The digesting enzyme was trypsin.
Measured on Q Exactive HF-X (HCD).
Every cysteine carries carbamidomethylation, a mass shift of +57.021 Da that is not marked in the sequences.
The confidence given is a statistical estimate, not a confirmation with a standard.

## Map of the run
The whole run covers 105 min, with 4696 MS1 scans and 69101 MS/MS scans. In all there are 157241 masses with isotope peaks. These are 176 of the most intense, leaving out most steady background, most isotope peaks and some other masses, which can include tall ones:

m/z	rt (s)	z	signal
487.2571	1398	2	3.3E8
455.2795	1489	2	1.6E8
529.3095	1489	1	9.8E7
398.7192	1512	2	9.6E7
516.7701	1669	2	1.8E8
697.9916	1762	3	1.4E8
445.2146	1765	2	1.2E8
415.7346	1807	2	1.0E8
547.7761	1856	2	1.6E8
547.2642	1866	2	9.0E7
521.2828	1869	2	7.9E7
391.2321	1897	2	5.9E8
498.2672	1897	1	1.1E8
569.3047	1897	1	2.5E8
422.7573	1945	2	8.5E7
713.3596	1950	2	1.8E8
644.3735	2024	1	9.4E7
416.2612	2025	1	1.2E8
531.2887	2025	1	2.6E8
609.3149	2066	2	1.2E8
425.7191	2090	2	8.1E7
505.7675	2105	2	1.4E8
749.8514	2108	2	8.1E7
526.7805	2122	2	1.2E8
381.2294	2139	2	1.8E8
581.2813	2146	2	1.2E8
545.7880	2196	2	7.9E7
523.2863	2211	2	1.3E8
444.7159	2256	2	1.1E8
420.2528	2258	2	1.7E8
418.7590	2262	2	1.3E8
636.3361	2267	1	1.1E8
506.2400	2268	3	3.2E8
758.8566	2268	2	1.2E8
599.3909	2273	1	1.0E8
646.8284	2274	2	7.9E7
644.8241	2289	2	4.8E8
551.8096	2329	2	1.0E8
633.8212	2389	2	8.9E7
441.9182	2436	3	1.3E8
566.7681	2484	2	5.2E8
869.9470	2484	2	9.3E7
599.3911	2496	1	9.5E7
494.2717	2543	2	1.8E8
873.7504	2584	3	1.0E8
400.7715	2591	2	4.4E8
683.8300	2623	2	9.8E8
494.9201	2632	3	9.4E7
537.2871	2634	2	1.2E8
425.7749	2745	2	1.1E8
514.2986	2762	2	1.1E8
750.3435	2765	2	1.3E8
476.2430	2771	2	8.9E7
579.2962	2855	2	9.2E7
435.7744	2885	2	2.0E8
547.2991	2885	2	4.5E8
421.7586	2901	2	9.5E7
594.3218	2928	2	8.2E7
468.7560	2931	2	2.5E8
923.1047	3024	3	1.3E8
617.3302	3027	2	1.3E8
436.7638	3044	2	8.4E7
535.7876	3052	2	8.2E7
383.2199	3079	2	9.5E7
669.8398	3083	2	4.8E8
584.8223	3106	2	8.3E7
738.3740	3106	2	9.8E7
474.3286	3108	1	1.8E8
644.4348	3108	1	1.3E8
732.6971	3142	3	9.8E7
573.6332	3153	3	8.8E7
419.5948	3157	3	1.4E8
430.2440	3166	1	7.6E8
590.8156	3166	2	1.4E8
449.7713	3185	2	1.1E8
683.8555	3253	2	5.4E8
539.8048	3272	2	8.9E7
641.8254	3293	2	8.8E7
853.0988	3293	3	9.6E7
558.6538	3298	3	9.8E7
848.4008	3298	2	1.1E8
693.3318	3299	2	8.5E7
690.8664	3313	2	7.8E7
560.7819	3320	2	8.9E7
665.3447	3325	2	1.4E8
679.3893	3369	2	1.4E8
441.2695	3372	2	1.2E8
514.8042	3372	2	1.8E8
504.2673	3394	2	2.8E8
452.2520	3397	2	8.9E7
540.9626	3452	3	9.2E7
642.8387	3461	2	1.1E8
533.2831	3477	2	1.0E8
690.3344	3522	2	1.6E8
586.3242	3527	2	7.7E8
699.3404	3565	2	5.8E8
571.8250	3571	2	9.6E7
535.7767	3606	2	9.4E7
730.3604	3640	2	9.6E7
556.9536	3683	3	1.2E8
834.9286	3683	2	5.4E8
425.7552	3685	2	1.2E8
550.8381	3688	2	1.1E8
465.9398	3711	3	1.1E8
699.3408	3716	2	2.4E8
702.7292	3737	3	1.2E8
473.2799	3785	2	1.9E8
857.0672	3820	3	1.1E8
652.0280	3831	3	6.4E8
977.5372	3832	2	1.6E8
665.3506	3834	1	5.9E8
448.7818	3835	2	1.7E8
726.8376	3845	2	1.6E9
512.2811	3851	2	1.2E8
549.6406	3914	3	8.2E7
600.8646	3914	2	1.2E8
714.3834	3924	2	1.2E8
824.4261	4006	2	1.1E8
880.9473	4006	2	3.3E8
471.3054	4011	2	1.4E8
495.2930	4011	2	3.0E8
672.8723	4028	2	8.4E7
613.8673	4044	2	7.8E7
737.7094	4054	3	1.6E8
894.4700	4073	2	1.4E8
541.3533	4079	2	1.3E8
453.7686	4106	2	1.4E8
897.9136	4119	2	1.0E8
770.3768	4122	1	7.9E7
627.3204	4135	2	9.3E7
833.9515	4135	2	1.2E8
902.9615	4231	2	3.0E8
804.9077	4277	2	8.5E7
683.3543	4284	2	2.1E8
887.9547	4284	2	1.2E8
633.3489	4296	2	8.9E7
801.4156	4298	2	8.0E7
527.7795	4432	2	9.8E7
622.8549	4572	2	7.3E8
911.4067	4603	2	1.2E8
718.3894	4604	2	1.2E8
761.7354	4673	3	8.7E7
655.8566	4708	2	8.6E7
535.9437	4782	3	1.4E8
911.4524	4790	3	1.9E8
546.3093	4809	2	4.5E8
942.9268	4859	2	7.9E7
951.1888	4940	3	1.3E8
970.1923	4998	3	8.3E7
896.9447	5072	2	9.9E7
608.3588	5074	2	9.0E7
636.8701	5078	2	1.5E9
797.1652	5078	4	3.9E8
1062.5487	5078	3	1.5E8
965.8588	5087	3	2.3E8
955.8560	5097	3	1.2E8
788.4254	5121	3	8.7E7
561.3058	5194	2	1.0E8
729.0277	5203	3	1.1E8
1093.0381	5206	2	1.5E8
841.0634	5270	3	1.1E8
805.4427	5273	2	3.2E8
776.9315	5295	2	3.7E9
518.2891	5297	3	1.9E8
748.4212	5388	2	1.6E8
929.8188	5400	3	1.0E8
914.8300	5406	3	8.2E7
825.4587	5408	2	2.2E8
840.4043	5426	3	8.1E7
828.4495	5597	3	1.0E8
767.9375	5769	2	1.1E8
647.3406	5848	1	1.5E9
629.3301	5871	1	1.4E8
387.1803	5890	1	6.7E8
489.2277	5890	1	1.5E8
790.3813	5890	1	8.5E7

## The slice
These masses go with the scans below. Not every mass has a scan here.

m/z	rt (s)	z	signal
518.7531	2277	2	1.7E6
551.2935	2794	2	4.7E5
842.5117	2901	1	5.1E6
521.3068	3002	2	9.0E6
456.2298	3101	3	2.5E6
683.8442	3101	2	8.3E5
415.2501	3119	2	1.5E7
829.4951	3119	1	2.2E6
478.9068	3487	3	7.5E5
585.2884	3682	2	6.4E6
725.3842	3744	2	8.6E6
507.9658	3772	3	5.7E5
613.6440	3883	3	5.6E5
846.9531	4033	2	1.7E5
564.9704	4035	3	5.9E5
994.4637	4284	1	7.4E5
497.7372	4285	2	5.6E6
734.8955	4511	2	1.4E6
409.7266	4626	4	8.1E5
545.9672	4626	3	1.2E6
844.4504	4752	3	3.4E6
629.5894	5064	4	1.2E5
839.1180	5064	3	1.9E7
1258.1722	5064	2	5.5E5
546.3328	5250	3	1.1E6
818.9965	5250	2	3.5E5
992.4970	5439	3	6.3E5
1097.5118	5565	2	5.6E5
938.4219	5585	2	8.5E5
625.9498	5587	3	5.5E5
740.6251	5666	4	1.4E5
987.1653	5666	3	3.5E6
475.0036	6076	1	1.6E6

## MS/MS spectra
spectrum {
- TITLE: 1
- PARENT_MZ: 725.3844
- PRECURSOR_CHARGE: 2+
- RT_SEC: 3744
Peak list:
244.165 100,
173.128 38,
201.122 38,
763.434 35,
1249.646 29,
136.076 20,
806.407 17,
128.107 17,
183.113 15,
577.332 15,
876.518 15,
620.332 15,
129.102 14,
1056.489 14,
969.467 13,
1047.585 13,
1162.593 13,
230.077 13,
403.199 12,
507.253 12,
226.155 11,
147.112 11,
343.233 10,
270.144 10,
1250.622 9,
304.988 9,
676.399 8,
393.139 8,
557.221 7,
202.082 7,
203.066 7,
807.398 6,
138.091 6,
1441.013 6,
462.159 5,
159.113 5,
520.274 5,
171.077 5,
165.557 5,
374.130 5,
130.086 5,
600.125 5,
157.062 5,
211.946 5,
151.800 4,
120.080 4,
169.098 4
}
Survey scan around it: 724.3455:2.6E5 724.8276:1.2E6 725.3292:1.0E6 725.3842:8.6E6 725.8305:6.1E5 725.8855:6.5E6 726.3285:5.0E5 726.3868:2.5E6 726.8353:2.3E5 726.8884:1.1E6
Peak labels: 147.112 [y1 +K], 244.165 [y2 +P], 343.233 [y3 +V], 577.332 [y5 +SF], 676.399 [y6 +V], 763.434 [y7 +S], 876.518 [y8 +L], 1047.585 [y10 +GN], 1249.646 [y12 +SD], 201.122 [b2 +VT], 129.102 [y1-H2O], 130.086 [y1-NH3], 226.155 [y2-H2O], 183.113 [b2-H2O], 270.144 [b3-H2O], 557.221 [b6-NH3], 173.128 [a2], 203.066 [int SD], 374.130 [int SDGN], 120.080 [immonium F]
Interpretation: VTSDGNLSVSFVPK (secure)

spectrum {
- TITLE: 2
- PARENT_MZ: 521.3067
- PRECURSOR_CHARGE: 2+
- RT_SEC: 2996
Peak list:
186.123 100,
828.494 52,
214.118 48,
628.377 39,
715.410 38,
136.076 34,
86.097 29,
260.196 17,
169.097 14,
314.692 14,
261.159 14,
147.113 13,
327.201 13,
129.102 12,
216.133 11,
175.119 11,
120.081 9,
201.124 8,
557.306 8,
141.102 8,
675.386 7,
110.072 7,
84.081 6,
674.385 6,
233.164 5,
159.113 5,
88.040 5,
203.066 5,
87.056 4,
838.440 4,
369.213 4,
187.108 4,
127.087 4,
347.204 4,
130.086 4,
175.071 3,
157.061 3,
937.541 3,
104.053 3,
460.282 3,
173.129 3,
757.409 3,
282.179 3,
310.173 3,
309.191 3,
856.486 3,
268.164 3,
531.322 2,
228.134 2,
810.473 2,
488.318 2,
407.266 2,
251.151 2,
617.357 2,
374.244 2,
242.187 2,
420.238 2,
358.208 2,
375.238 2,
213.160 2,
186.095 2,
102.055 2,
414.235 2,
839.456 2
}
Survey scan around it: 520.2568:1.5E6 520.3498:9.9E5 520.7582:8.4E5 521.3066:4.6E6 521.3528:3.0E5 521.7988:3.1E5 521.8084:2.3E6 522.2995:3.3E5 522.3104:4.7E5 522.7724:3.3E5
Peak labels: no ion series assigned
Interpretation: unknown

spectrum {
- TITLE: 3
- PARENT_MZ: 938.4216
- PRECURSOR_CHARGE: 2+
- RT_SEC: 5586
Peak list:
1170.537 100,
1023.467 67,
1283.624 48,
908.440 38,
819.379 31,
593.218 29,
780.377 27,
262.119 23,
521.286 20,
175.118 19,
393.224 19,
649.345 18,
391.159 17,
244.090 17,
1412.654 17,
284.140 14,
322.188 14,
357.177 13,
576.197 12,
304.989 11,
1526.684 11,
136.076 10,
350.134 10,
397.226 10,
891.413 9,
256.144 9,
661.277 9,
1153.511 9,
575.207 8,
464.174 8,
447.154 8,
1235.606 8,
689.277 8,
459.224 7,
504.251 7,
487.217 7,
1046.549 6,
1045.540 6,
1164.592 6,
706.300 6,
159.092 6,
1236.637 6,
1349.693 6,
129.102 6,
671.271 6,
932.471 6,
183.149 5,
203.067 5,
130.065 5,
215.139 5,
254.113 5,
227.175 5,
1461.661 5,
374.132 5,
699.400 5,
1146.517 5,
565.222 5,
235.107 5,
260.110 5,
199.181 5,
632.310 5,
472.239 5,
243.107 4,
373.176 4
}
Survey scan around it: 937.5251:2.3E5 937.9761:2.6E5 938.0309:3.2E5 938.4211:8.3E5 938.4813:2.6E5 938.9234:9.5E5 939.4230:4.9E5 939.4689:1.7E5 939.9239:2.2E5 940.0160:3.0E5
Peak labels: 175.118 [y1 +R], 322.188 [y2 +F], 393.224 [y3 +A], 521.286 [y4 +Q], 649.345 [y5 +Q], 780.377 [y6 +M], 908.440 [y7 +Q], 1023.467 [y8 +D], 1170.537 [y9 +F], 1283.624 [y10 +L], 1412.654 [y11 +E], 1526.684 [y12 +N], 203.067 [b2 +SD], 350.134 [b3 +F], 464.174 [b4 +N], 593.218 [b5 +E], 706.300 [b6 +L], 504.251 [y4-NH3], 632.310 [y5-NH3], 891.413 [y7-NH3], 1153.511 [y9-NH3], 447.154 [b4-NH3], 575.207 [b5-H2O], 576.197 [b5-NH3], 689.277 [b6-NH3], 565.222 [a5], 262.119 [int FN], 357.177 [int NEL], 391.159 [int FNE]
Interpretation: SDFNELFDQMQQAFR (secure)

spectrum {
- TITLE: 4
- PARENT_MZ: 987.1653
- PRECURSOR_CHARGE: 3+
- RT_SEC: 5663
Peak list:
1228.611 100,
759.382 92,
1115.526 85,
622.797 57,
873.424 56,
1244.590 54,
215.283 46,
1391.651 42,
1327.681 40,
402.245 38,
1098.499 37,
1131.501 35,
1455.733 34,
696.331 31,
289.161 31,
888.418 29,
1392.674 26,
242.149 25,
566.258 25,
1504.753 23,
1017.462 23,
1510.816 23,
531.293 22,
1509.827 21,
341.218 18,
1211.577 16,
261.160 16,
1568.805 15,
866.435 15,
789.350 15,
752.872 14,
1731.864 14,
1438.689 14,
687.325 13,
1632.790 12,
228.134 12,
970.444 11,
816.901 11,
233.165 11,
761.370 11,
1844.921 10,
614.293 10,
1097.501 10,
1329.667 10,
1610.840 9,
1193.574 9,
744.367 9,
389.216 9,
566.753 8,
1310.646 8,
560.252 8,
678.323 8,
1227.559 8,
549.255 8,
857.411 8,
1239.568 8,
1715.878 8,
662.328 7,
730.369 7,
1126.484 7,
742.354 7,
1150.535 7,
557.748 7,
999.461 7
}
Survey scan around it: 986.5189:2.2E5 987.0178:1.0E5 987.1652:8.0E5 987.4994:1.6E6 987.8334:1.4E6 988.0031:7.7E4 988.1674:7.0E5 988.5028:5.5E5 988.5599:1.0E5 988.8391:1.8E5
Peak labels: 289.161 [y2 +NR], 402.245 [y3 +L], 531.293 [y4 +E], 662.328 [y5 +M], 759.382 [y6 +P], 873.424 [y7 +N], 1115.526 [y9 +QN], 1228.611 [y10 +L], 1327.681 [y11 +V], 1455.733 [y12 +Q], 1568.805 [y13 +L], 1715.878 [y14 +F], 560.252 [b5], 789.350 [b7 +TQ], 888.418 [b8 +V], 1017.462 [b9 +E], 1131.501 [b10 +N], 566.258 [b10++], 1244.590 [b11 +L], 622.797 [b11++], 1391.651 [b12 +F], 696.331 [b12++], 1504.753 [b13 +L], 752.872 [b13++], 1632.790 [b14 +Q], 816.901 [b14++], 1731.864 [b15 +V], 866.435 [b15++], 742.354 [y6-NH3], 970.444 [y8-NH3], 1097.501 [y9-H2O], 1098.499 [y9-NH3], 549.255 [y9-H2O++], 1211.577 [y10-NH3], 1310.646 [y11-NH3], 1438.689 [y12-NH3], 999.461 [b9-H2O], 557.748 [b10-NH3++], 1227.559 [b11-NH3], 614.293 [b11-NH3++], 687.325 [b12-H2O++], 744.367 [b13-NH3++], 228.134 [int QV], 233.165 [int LF-CO], 242.149 [int LQ], 261.160 [int LF], 341.218 [int LQV], 389.216 [int FLQ]
Interpretation: GYTHTTQVENLFLQVLQNNPMELNR (secure)

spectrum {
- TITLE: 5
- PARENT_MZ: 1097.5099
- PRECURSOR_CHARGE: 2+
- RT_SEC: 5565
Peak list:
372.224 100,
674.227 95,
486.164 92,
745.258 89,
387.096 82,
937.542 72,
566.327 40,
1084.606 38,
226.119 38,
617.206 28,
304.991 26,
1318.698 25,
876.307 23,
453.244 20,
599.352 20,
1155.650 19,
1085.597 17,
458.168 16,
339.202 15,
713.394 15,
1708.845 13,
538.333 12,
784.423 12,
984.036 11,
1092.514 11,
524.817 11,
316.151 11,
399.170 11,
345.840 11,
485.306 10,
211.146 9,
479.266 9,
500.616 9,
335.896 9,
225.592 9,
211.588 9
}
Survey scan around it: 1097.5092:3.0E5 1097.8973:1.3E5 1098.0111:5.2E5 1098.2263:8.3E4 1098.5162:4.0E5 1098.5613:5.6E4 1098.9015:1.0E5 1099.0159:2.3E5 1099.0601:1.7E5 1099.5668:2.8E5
Peak labels: 372.224 [y3 +PQK], 485.306 [y4 +I], 599.352 [y5 +N], 937.542 [y8 +PQI], 1084.606 [y9 +F], 1155.650 [y10 +A], 1318.698 [y11 +Y], 1708.845 [y15], 387.096 [b3 +CN(-nh3)E], 486.164 [b4 +V], 617.206 [b5 +M], 674.227 [b6 +G], 745.258 [b7 +A], 876.307 [b8 +M], 458.168 [a4], 226.119 [int PQ], 339.202 [int PQI], 453.244 [int PQIN], 566.327 [int PQINI]
Interpretation: CN(-nh3)EVMGAMYAFPQINIPQK (favoured)

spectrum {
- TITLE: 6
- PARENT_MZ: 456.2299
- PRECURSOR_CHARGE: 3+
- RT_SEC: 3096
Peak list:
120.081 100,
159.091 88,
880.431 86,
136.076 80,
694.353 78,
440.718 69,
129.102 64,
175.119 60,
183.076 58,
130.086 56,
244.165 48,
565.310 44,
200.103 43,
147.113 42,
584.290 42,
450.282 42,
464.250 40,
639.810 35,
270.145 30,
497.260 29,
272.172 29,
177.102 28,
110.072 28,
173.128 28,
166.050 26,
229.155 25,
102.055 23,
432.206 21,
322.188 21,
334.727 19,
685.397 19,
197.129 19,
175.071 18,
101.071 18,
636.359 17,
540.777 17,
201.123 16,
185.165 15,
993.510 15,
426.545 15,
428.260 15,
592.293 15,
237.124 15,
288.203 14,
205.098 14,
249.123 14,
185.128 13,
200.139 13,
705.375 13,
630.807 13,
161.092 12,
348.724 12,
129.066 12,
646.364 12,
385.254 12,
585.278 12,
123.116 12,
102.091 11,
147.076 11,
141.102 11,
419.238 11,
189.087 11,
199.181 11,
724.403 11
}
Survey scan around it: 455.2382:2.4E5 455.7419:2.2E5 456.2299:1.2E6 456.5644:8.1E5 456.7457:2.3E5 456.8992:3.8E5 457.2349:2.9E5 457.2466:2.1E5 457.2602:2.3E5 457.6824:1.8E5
Peak labels: 175.119 [y1 +R], 322.188 [y2 +F], 450.282 [y3 +K], 565.310 [y4 +D], 694.353 [y5 +E], 880.431 [y6 +W], 440.718 [y6++], 993.510 [y7 +L], 497.260 [y7++], 540.777 [y8++ +S], 584.290 [y9++ +S], 200.103 [b2 +AQ], 432.206 [y6-NH3++], 639.810 [y10-NH3++], 183.076 [b2-NH3], 147.076 [int SS-CO], 173.128 [int SL-CO], 175.071 [int SS], 201.123 [int SL], 101.071 [immonium Q], 102.055 [immonium E], 120.081 [immonium F], 159.091 [immonium W]
Interpretation: AQSSLWEDKFR (secure)

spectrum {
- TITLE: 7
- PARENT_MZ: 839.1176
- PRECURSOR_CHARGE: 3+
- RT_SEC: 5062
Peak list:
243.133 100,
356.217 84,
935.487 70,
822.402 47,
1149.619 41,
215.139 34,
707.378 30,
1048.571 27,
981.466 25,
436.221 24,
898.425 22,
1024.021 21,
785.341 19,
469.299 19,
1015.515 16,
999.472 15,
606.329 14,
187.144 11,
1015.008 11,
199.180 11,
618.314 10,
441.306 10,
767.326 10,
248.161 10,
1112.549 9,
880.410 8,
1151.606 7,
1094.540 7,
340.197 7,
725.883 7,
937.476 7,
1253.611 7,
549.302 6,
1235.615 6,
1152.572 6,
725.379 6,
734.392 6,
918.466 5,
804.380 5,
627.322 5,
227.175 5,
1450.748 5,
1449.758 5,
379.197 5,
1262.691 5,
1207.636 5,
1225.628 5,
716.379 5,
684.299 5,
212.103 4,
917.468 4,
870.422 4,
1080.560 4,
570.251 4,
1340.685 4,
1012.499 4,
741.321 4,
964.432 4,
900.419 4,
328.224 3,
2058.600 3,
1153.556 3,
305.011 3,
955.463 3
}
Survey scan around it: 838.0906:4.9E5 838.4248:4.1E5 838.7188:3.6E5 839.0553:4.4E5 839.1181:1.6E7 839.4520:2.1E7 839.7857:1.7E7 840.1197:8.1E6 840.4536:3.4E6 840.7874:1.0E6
Peak labels: 248.161 [y2 +TK], 379.197 [y3 +M], 436.221 [y4 +G], 549.302 [y5 +I], 606.329 [y6 +G], 707.378 [y7 +T], 822.402 [y8 +D], 935.487 [y9 +I], 1048.571 [y10 +I], 1149.619 [y11 +T], 1262.691 [y12 +L], 918.466 [y17++], 1024.021 [y19++ +PN], 1080.560 [y20++ +I], 243.133 [b2 +IE], 356.217 [b3 +I], 469.299 [b4 +I], 1152.572 [b10], 627.322 [b11++ +T], 734.392 [b13++ +LT], 804.380 [y8-H2O], 917.468 [y9-H2O], 1015.008 [y19-H2O++], 1015.515 [y19-NH3++], 1235.615 [b11-H2O], 618.314 [b11-H2O++], 1449.758 [b13-H2O], 1450.748 [b13-NH3], 725.379 [b13-H2O++], 725.883 [b13-NH3++], 215.139 [a2], 328.224 [a3], 441.306 [a4], 199.180 [int II-CO], 212.103 [int PN], 227.175 [int II], 340.197 [int PNK], 570.251 [int PNKDD]
Interpretation: IEIIPNKDDNTLTIIDTGIGMTK (secure)

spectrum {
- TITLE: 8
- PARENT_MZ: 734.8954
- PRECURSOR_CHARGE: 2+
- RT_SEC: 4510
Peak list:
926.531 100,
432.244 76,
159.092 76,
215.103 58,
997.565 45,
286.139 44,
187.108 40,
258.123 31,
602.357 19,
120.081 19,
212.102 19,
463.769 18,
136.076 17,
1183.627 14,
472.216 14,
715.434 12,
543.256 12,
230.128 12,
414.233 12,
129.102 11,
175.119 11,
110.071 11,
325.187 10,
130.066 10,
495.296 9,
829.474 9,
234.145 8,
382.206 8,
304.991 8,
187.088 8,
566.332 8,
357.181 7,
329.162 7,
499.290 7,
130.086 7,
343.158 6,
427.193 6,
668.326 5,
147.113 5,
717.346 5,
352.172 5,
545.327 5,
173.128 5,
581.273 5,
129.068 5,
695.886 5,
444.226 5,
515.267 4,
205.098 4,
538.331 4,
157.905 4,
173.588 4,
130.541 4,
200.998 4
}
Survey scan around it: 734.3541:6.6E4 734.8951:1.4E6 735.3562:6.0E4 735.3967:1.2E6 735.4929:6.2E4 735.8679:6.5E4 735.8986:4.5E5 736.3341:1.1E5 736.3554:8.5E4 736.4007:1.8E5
Peak labels: 147.113 [y1 +K], 234.145 [y2 +S], 432.244 [y4 +PT], 545.327 [y5 +L], 602.357 [y6 +G], 715.434 [y7 +I], 829.474 [y8 +N], 926.531 [y9 +P], 463.769 [y9++], 997.565 [y10 +A], 499.290 [y10++], 215.103 [b2 +DV], 286.139 [b3 +A], 472.216 [b4 +W], 543.256 [b5 +A], 129.102 [y1-H2O], 130.086 [y1-NH3], 414.233 [y4-H2O], 187.108 [a2], 444.226 [a4], 212.102 [int PN], 230.128 [int AW-CO], 258.123 [int AW], 325.187 [int PNI], 329.162 [int AWA], 382.206 [int PNIG], 495.296 [int PNIGL], 159.092 [immonium W]
Interpretation: DVAWAPNIGLPTSK (secure)

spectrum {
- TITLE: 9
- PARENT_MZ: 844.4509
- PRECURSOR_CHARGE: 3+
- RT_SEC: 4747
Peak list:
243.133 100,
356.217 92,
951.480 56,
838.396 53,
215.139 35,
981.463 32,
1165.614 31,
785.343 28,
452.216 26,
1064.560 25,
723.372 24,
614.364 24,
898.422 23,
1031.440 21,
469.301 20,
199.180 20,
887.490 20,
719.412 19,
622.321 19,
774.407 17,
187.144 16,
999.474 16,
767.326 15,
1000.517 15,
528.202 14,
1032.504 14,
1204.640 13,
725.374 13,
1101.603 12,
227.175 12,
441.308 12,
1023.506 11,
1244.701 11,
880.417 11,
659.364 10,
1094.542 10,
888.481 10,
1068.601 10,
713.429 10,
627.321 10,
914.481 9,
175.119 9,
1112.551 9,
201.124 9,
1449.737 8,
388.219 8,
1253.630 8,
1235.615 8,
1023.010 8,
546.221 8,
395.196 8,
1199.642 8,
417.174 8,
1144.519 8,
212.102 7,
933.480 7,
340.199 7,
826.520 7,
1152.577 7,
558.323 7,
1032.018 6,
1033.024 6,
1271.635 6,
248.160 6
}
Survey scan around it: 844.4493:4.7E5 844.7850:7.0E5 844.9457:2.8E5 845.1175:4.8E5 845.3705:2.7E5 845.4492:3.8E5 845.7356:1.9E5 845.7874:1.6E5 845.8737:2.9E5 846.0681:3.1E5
Relative to scan 7, this peptide measures about 16.00 Da heavier. The peaks in common include that scan's b2, b3, b4, b10, b11++ and y2. Moved by the same mass: that scan's y3 to 395.196, y4 to 452.216, y6 to 622.321, y7 to 723.372, y8 to 838.396.
Peak labels: 248.160 [y2 +TK], 395.196 [y3 +M(ox)], 452.216 [y4 +G], 622.321 [y6 +GI], 723.372 [y7 +T], 838.396 [y8 +D], 951.480 [y9 +I], 1064.560 [y10 +I], 1165.614 [y11 +T], 1032.018 [y19++], 243.133 [b2 +IE], 356.217 [b3 +I], 469.301 [b4 +I], 1152.577 [b10], 1253.630 [b11 +T], 627.321 [b11++], 388.219 [y4-CH4SO], 558.323 [y6-CH4SO], 1023.010 [y19-H2O++], 1023.506 [y19-NH3++], 1235.615 [b11-H2O], 215.139 [a2], 441.308 [a4], 199.180 [int II-CO], 212.102 [int PN], 227.175 [int II], 340.199 [int PNK]
Interpretation: IEIIPNKDDNTLTIIDTGIGM(ox)TK (secure)

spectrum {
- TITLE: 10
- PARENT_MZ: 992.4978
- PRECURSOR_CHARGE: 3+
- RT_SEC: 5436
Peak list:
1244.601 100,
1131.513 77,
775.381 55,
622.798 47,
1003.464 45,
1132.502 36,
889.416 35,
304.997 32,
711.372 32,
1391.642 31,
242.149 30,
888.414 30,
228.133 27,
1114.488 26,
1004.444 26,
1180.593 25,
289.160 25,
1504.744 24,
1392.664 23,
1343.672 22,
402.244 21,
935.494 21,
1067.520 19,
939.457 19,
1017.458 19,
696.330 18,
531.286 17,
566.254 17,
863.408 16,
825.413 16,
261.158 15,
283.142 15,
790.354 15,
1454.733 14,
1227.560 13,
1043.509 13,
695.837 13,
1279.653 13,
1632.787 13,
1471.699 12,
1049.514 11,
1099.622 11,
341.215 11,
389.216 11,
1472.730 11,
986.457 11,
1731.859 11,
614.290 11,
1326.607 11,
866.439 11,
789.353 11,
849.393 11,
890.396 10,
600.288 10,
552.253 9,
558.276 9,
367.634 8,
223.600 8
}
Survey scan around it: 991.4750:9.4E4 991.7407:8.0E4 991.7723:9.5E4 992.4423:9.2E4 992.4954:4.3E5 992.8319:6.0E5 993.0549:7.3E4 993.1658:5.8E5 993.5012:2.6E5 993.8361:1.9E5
Against scan 4, the neutral mass is about 16.00 Da heavier. Recurring here: scan 4's b12++, b13, b14, b15, b15++, y2, y3 and y4. Shifted by that mass: scan 4's y6 to 775.381, y7 to 889.416, y11 to 1343.672.
Peak labels: 289.160 [y2 +NR], 402.244 [y3 +L], 531.286 [y4 +E], 775.381 [y6 +PM(ox)], 889.416 [y7 +N], 1003.464 [y8 +N], 1343.672 [y11 +VLQ], 789.353 [b7], 888.414 [b8 +V], 1017.458 [b9 +E], 1131.513 [b10 +N], 566.254 [b10++], 1244.601 [b11 +L], 622.798 [b11++], 1391.642 [b12 +F], 696.330 [b12++], 1504.744 [b13 +L], 1632.787 [b14 +Q], 1731.859 [b15 +V], 866.439 [b15++], 711.372 [y6-CH4SO], 825.413 [y7-CH4SO], 939.457 [y8-CH4SO], 1067.520 [y9-CH4SO], 1114.488 [b10-NH3], 1227.560 [b11-NH3], 614.290 [b11-NH3++], 1392.664 [b24-NH3++], 228.133 [int QV], 242.149 [int LQ], 261.158 [int LF], 341.215 [int LQV], 389.216 [int FLQ]
Interpretation: GYTHTTQVENLFLQVLQNNPM(ox)ELNR (secure)

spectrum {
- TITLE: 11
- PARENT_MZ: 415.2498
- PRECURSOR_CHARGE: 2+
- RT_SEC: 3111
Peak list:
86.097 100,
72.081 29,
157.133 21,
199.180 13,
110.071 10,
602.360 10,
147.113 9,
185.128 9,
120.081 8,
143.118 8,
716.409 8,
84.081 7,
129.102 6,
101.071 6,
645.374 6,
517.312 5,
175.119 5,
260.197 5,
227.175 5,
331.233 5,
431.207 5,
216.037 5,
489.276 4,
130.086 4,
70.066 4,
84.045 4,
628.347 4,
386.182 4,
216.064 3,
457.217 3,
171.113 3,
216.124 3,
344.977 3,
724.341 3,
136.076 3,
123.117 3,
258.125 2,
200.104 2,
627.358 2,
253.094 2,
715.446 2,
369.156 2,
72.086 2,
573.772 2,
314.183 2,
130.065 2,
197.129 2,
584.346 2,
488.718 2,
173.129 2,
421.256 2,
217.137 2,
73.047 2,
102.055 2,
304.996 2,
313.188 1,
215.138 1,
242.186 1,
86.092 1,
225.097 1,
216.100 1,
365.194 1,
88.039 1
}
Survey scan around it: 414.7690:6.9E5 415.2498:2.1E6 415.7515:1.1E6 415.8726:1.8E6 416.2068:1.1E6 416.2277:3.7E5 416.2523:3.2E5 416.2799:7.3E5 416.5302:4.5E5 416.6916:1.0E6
Peak labels: 147.113 [y1 +K], 260.197 [y2 +L], 331.233 [y3 +A], 517.312 [y4 +W], 645.374 [y5 +Q], 716.409 [y6 +A], 185.128 [b2 +LA], 313.188 [b3 +Q], 129.102 [y1-H2O], 130.086 [y1-NH3], 242.186 [y2-H2O], 628.347 [y5-NH3], 157.133 [a2], 200.104 [int AQ], 258.125 [int WA], 386.182 [int AQW], 457.217 [int AQWA], 84.045 [immonium Q-NH3], 84.081 [immonium K-NH3], 86.097 [immonium L/I], 101.071 [immonium Q]
Interpretation: LAQWALK (probable)

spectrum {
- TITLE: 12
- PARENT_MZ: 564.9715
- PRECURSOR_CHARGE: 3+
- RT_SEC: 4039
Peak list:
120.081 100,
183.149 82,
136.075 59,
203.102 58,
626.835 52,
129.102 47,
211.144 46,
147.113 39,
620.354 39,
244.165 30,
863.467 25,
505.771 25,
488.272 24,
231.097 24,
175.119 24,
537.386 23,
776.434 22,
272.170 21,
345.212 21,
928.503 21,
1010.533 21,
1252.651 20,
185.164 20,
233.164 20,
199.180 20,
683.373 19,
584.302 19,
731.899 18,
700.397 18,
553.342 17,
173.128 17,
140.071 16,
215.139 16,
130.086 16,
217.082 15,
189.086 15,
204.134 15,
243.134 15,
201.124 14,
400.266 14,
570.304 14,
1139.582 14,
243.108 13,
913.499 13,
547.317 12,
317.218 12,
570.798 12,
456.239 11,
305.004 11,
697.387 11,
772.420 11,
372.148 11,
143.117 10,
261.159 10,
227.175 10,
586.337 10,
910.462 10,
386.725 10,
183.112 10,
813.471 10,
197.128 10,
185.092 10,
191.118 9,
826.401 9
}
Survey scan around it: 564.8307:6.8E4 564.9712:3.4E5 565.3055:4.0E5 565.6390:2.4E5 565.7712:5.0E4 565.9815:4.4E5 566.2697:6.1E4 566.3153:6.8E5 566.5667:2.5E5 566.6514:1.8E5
Peak labels: 175.119 [y1 +R], 272.170 [y2 +P], 400.266 [y3 +K], 620.354 [y5 +GY], 776.434 [y7 +GV], 863.467 [y8 +S], 1010.533 [y9 +F], 505.771 [y9++], 1139.582 [y10 +E], 570.304 [y10++], 1252.651 [y11 +L], 626.835 [y11++], 731.899 [y13++ +PI], 488.272 [y13+++], 231.097 [b2 +TE], 683.373 [b6], 203.102 [a2], 183.149 [int PI-CO], 199.180 [int IL-CO], 211.144 [int PI], 215.139 [int LE-CO], 227.175 [int IL], 243.134 [int LE], 120.081 [immonium F], 136.075 [immonium Y]
Interpretation: TEPILEFSGVGYKPR (secure)

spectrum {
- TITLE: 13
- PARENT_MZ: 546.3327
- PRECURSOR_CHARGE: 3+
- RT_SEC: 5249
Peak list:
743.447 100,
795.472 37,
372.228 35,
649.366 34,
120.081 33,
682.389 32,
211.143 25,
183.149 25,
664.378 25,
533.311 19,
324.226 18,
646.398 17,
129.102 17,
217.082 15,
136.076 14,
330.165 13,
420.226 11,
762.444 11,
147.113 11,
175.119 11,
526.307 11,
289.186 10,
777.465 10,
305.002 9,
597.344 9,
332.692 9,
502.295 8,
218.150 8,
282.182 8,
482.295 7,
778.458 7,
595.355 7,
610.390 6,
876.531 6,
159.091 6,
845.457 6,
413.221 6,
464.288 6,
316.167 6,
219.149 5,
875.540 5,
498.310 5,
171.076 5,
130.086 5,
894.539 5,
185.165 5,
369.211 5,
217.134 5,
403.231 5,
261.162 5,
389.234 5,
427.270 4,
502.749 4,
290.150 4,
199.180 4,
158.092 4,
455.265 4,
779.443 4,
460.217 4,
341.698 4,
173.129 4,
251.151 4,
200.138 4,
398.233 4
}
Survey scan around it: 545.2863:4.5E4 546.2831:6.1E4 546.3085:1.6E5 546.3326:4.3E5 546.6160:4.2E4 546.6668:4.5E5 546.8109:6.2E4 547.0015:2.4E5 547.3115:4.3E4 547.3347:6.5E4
Peak labels: 147.113 [y1 +K], 218.150 [y2 +A], 289.186 [y3 +A], 420.226 [y4 +M], 533.311 [y5 +I], 646.398 [y6 +L], 743.447 [y7 +P], 372.228 [y7++], 595.355 [b6], 682.389 [b7 +S], 341.698 [b7++], 795.472 [b8 +L], 894.539 [b9 +V], 129.102 [y1-H2O], 130.086 [y1-NH3], 200.138 [y2-H2O], 664.378 [b7-H2O], 332.692 [b7-H2O++], 777.465 [b8-H2O], 389.234 [b8-H2O++], 876.531 [b9-H2O], 158.092 [a2], 183.149 [int PL-CO], 211.143 [int PL], 282.182 [int PLA], 316.167 [int IMA], 324.226 [int PLI], 369.211 [int PLAS], 455.265 [int PLIM], 482.295 [int PLASL], 526.307 [int PLIMA], 597.344 [int PLIMAA]
Interpretation: NAKPLASLVPLIMAAK (secure)

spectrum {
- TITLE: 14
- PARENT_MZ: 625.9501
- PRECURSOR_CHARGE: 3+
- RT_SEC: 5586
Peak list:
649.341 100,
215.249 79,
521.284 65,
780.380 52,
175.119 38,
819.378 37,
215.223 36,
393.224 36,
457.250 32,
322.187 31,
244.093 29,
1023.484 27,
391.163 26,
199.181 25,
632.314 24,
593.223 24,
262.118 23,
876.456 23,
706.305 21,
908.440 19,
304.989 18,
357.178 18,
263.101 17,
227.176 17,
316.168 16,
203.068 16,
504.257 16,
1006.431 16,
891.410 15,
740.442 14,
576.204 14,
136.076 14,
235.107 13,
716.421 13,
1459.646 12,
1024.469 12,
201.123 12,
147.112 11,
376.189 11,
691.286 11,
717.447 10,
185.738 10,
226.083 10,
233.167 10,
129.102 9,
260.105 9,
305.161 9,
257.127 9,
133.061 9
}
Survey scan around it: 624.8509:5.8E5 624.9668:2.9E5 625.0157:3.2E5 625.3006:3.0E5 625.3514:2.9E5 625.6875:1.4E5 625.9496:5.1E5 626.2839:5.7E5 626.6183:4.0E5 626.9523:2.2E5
The same neutral mass as scan 3, in a different charge state and at about the same time. The peaks in common include scan 3's b6, y1, y2, y3, y4, y5, y6 and y7.
Peak labels: 175.119 [y1 +R], 322.187 [y2 +F], 393.224 [y3 +A], 521.284 [y4 +Q], 649.341 [y5 +Q], 780.380 [y6 +M], 908.440 [y7 +Q], 203.068 [b2 +SD], 593.223 [b5 +FNE], 706.305 [b6 +L], 305.161 [y2-NH3], 504.257 [y4-NH3], 632.314 [y5-NH3], 891.410 [y7-NH3], 1006.431 [y8-NH3], 226.083 [int NE-H2O], 235.107 [int DF-CO], 244.093 [int NE], 260.105 [int QM], 262.118 [int FN], 263.101 [int DF], 357.178 [int NEL], 376.189 [int LFD], 391.163 [int FNE]
Interpretation: SDFNELFDQMQQAFR (secure)

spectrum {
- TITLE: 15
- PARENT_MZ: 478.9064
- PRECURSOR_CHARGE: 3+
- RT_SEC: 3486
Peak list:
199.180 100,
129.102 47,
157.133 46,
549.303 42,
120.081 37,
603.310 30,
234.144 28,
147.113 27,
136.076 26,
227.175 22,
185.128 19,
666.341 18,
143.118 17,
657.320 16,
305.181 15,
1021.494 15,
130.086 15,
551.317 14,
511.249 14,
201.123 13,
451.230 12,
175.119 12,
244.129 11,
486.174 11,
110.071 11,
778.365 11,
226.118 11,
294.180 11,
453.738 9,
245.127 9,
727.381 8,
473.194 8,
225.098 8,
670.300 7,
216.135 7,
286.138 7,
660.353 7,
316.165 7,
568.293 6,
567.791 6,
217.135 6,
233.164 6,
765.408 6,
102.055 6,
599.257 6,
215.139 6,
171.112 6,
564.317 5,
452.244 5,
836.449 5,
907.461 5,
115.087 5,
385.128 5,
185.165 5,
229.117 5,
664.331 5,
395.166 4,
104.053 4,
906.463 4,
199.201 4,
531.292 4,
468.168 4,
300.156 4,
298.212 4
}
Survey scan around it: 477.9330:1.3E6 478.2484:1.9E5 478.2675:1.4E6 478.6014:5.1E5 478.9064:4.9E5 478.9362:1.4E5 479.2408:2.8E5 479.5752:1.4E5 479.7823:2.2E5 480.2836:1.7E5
Peak labels: 147.113 [y1 +K], 294.180 [y2 +F], 551.317 [y5 +GSL], 666.341 [y6 +D], 765.408 [y7 +V], 836.449 [y8 +A], 225.098 [b2 +SH], 385.128 [b3 +C], 486.174 [b4 +T], 599.257 [b5 +I], 670.300 [b6 +A], 129.102 [y1-H2O], 130.086 [y1-NH3], 468.168 [b4-H2O], 286.138 [int AVD], 110.071 [immonium H], 120.081 [immonium F]
Interpretation: SHCTIAVDGSLFK (secure)

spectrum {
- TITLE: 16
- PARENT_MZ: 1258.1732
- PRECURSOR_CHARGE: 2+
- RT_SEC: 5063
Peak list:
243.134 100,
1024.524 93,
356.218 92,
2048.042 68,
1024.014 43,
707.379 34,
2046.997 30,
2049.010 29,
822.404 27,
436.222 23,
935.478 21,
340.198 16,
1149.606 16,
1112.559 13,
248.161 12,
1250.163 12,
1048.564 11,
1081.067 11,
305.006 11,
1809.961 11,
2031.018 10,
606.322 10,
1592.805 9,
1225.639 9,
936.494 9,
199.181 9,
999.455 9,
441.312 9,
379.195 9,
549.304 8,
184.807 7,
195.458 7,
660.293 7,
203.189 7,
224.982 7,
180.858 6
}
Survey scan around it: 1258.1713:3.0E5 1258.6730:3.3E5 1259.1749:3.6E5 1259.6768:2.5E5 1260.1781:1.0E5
The same neutral mass as scan 7, at another charge and at about the same time. Recurring here: scan 7's y5, y6, y7, y8, y9, y10, y11 and y19++.
Peak labels: 248.161 [y2 +TK], 379.195 [y3 +M], 436.222 [y4 +G], 549.304 [y5 +I], 606.322 [y6 +G], 707.379 [y7 +T], 822.404 [y8 +D], 935.478 [y9 +I], 1048.564 [y10 +I], 1149.606 [y11 +T], 1592.805 [y15], 2046.997 [y19], 1024.014 [y19++], 243.134 [b2 +IE], 356.218 [b3 +I], 340.198 [int PNK], 1024.524 [y19++ 13C]
Interpretation: IEIIPNKDDNTLTIIDTGIGMTK (secure)

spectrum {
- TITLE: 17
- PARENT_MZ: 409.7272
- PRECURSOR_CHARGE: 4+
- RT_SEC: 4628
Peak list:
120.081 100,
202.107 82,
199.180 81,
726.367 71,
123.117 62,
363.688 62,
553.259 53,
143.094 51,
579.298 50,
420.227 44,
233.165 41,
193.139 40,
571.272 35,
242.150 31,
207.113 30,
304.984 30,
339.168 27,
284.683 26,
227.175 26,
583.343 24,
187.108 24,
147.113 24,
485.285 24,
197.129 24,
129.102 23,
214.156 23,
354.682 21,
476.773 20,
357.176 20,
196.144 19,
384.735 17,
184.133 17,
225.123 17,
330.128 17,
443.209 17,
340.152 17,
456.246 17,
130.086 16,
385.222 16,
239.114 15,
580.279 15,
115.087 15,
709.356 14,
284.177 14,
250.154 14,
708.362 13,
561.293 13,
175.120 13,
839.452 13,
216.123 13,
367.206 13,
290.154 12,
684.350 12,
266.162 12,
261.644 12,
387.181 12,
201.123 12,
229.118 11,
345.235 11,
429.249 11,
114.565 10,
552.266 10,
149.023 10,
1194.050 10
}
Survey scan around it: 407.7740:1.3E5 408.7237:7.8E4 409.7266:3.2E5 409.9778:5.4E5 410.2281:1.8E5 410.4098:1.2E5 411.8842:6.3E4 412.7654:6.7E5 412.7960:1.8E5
Peak labels: 147.113 [y1 +K], 385.222 [y3 +TH], 261.644 [y4++ +H], 579.298 [y5 +G], 290.154 [y5++], 726.367 [y6 +F], 363.688 [y6++], 839.452 [y7 +I], 420.227 [y7++], 476.773 [y8++ +L], 242.150 [b2 +QL], 357.176 [b3 +D], 456.246 [b4 +V], 571.272 [b5 +D], 684.350 [b6 +I], 129.102 [y1-H2O], 130.086 [y1-NH3], 266.162 [y2-H2O], 367.206 [y3-H2O], 561.293 [y5-H2O], 708.362 [y6-H2O], 354.682 [y6-H2O++], 225.123 [b2-NH3], 339.168 [b3-H2O], 340.152 [b3-NH3], 553.259 [b5-H2O], 214.156 [a2], 199.180 [int IL-CO], 201.123 [int LD-CO], 227.175 [int IL], 229.118 [int LD], 239.114 [int HT], 330.128 [int DVD], 120.081 [immonium F]
Interpretation: QLDVDILIFGHTHK (secure)

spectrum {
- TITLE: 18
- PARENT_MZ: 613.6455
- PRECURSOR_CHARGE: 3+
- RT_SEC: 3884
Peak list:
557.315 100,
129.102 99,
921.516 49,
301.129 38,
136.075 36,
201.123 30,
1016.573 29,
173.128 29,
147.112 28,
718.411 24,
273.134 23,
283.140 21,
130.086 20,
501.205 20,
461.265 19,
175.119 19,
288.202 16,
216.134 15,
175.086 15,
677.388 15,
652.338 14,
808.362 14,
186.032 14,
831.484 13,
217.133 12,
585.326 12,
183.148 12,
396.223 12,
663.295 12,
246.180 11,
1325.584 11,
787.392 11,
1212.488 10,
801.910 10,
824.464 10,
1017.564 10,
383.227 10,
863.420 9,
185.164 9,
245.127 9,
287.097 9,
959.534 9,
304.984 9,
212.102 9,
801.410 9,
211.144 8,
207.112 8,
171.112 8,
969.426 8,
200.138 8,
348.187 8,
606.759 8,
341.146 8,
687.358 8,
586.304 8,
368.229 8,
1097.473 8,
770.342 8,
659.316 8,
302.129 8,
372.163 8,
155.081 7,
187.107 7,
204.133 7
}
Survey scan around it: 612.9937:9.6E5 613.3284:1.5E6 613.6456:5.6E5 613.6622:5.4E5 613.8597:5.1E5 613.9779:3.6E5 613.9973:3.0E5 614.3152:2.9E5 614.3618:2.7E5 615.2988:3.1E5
Peak labels: 175.119 [y1 +R], 652.338 [y5], 969.426 [y8 +SDD], 1097.473 [y9 +Q], 606.759 [y10++ +D], 1325.584 [y11 +L], 663.295 [y11++], 863.420 [y15++], 201.123 [b2 +IS], 383.227 [b4-H2O], 173.128 [a2], 136.075 [immonium Y]
Interpretation: ISLSILDQSDDGEYKR (secure)

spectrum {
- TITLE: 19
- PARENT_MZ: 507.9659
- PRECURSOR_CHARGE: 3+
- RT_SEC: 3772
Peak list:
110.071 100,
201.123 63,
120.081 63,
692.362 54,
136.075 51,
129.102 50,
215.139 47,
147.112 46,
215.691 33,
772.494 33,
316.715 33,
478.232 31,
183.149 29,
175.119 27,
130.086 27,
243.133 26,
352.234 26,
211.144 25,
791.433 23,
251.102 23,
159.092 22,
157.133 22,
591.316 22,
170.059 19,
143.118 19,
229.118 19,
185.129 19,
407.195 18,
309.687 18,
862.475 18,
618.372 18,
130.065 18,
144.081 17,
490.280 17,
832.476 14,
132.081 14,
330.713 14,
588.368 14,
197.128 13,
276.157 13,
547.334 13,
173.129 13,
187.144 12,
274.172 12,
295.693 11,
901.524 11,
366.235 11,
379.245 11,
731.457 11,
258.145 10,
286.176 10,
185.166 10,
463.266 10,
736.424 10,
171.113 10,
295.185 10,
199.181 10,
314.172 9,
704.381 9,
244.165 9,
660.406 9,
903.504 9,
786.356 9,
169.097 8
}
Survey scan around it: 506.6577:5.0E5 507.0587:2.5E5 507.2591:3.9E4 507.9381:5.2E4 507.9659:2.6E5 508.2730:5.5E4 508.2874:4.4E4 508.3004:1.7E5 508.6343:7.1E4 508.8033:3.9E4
Peak labels: 147.112 [y1 +K], 276.157 [y2 +E], 407.195 [y3 +M], 478.232 [y4 +A], 591.316 [y5 +L], 692.362 [y6 +T], 791.433 [y7 +V], 862.475 [y8 +A], 379.245 [b3 +HKI], 547.334 [b5 +PA], 274.172 [b5++], 330.713 [b6++ +L], 731.457 [b7 +A], 366.235 [b7++], 129.102 [y1-H2O], 130.086 [y1-NH3], 258.145 [y2-H2O], 286.176 [int TLA], 110.071 [immonium H]
Interpretation: HKIPALAVTLAMEK (secure)

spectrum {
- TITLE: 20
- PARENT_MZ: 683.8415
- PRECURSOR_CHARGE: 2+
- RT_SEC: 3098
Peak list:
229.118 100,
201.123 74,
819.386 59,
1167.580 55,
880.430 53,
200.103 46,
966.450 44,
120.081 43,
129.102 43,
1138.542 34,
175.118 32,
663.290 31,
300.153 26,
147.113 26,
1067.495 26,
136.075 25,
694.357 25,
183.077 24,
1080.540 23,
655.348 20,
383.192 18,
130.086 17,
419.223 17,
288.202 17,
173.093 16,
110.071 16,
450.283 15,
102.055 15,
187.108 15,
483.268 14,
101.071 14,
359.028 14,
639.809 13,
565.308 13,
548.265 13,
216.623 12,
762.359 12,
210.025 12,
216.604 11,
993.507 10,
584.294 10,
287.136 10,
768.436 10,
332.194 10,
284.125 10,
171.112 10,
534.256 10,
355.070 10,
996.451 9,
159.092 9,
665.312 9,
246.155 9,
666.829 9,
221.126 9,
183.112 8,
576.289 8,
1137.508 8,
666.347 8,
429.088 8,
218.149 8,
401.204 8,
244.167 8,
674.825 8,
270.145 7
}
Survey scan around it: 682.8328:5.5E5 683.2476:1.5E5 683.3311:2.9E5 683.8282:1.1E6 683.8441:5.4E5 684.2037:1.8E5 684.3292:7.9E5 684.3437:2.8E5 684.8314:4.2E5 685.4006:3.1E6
Same neutral mass as scan 6, at another charge and at about the same time. The peaks in common include that scan's b2, y1, y3, y4, y5, y6, y7 and y9++.
Peak labels: 175.118 [y1 +R], 450.283 [y3 +KF], 565.308 [y4 +D], 694.357 [y5 +E], 880.430 [y6 +W], 993.507 [y7 +L], 1080.540 [y8 +S], 1167.580 [y9 +S], 584.294 [y9++], 200.103 [b2 +AQ], 287.136 [b3 +S], 639.809 [y10-NH3++], 183.077 [b2-NH3], 674.825 [parent-H2O++], 101.071 [immonium Q], 102.055 [immonium E], 120.081 [immonium F], 159.092 [immonium W]
Interpretation: AQSSLWEDKFR (secure)

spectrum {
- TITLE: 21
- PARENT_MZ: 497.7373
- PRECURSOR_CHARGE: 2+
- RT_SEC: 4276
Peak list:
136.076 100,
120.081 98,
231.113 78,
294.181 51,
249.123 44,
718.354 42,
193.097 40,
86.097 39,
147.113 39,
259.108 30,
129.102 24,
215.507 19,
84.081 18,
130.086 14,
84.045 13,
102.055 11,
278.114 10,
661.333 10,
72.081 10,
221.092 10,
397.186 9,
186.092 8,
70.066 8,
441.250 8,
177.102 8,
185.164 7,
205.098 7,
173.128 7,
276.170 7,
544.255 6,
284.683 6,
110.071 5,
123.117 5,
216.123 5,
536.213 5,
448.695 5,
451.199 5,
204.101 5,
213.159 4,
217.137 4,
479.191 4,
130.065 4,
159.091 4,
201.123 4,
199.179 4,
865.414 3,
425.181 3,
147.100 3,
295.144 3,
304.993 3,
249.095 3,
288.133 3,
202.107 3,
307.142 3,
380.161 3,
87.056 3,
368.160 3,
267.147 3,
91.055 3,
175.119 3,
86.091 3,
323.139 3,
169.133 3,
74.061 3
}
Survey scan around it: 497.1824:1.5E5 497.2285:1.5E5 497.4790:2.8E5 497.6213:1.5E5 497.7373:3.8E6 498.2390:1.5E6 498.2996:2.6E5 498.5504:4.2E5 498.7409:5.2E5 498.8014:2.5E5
Peak labels: 147.113 [y1 +K], 294.181 [y2 +F], 441.250 [y3 +F], 661.333 [y5 +YG], 718.354 [y6 +G], 129.102 [y1-H2O], 130.086 [y1-NH3], 276.170 [y2-H2O], 259.108 [b2-H2O], 479.191 [b4-H2O], 536.213 [b5-H2O], 102.055 [a1], 249.123 [a2], 177.102 [int FG-CO], 193.097 [int GY-CO], 205.098 [int FG], 221.092 [int GY], 267.147 [int FF-CO], 278.114 [int GYG], 295.144 [int FF], 368.160 [int FGY], 425.181 [int FGYG], 84.045 [immonium E-H2O], 84.081 [immonium K-NH3], 120.081 [immonium F], 136.076 [immonium Y]
Interpretation: EFGYGFFK (probable)

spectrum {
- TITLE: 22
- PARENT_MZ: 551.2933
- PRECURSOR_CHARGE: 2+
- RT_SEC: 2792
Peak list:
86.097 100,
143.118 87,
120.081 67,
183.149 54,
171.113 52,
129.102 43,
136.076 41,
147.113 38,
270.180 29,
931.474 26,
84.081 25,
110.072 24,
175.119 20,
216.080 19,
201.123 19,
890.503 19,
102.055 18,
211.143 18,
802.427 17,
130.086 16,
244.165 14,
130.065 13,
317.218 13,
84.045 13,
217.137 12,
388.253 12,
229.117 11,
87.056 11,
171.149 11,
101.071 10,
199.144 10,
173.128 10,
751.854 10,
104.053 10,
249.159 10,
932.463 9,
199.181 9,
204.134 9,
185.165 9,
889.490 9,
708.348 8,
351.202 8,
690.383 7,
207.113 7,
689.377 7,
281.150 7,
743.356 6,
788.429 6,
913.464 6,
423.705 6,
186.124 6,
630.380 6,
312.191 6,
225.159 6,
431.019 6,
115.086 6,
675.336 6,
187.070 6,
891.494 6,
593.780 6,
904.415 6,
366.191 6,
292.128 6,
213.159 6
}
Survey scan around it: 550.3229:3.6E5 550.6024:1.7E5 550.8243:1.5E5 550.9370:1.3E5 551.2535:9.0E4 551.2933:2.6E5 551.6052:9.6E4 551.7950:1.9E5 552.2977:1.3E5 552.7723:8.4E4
Peak labels: 147.113 [y1 +K], 317.218 [y3 +GI], 388.253 [y4 +A], 630.380 [y6 +EL], 802.427 [y8 +GD], 931.474 [y9 +E], 171.113 [b2 +AV], 129.102 [y1-H2O], 130.086 [y1-NH3], 913.464 [y9-H2O], 143.118 [a2], 84.045 [immonium E-H2O], 84.081 [immonium K-NH3], 86.097 [immonium L/I], 102.055 [immonium E]
Interpretation: AVEGDELAGIK (secure)

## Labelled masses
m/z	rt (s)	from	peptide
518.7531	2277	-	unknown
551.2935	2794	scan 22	AVEGDELAGIK
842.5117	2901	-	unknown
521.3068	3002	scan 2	unknown
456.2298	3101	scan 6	AQSSLWEDKFR
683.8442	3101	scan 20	AQSSLWEDKFR
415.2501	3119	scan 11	LAQWALK
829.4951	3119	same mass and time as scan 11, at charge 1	LAQWALK
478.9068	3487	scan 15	SHCTIAVDGSLFK
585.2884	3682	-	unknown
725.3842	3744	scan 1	VTSDGNLSVSFVPK
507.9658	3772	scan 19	HKIPALAVTLAMEK
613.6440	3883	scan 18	ISLSILDQSDDGEYKR
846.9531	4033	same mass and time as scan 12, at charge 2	TEPILEFSGVGYKPR
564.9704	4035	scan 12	TEPILEFSGVGYKPR
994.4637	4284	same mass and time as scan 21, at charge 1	EFGYGFFK
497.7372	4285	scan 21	EFGYGFFK
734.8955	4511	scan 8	DVAWAPNIGLPTSK
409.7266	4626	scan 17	QLDVDILIFGHTHK
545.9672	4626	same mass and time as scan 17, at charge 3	QLDVDILIFGHTHK
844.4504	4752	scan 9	IEIIPNKDDNTLTIIDTGIGM(ox)TK
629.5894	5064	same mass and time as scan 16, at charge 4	IEIIPNKDDNTLTIIDTGIGMTK
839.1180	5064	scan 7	IEIIPNKDDNTLTIIDTGIGMTK
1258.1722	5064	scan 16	IEIIPNKDDNTLTIIDTGIGMTK
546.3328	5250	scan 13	NAKPLASLVPLIMAAK
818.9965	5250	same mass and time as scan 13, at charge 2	NAKPLASLVPLIMAAK
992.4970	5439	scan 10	GYTHTTQVENLFLQVLQNNPM(ox)ELNR
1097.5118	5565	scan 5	CN(-nh3)EVMGAMYAFPQINIPQK (uncertain)
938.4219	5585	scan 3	SDFNELFDQMQQAFR
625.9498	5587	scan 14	SDFNELFDQMQQAFR
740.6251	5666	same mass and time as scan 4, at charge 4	GYTHTTQVENLFLQVLQNNPMELNR
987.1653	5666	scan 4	GYTHTTQVENLFLQVLQNNPMELNR
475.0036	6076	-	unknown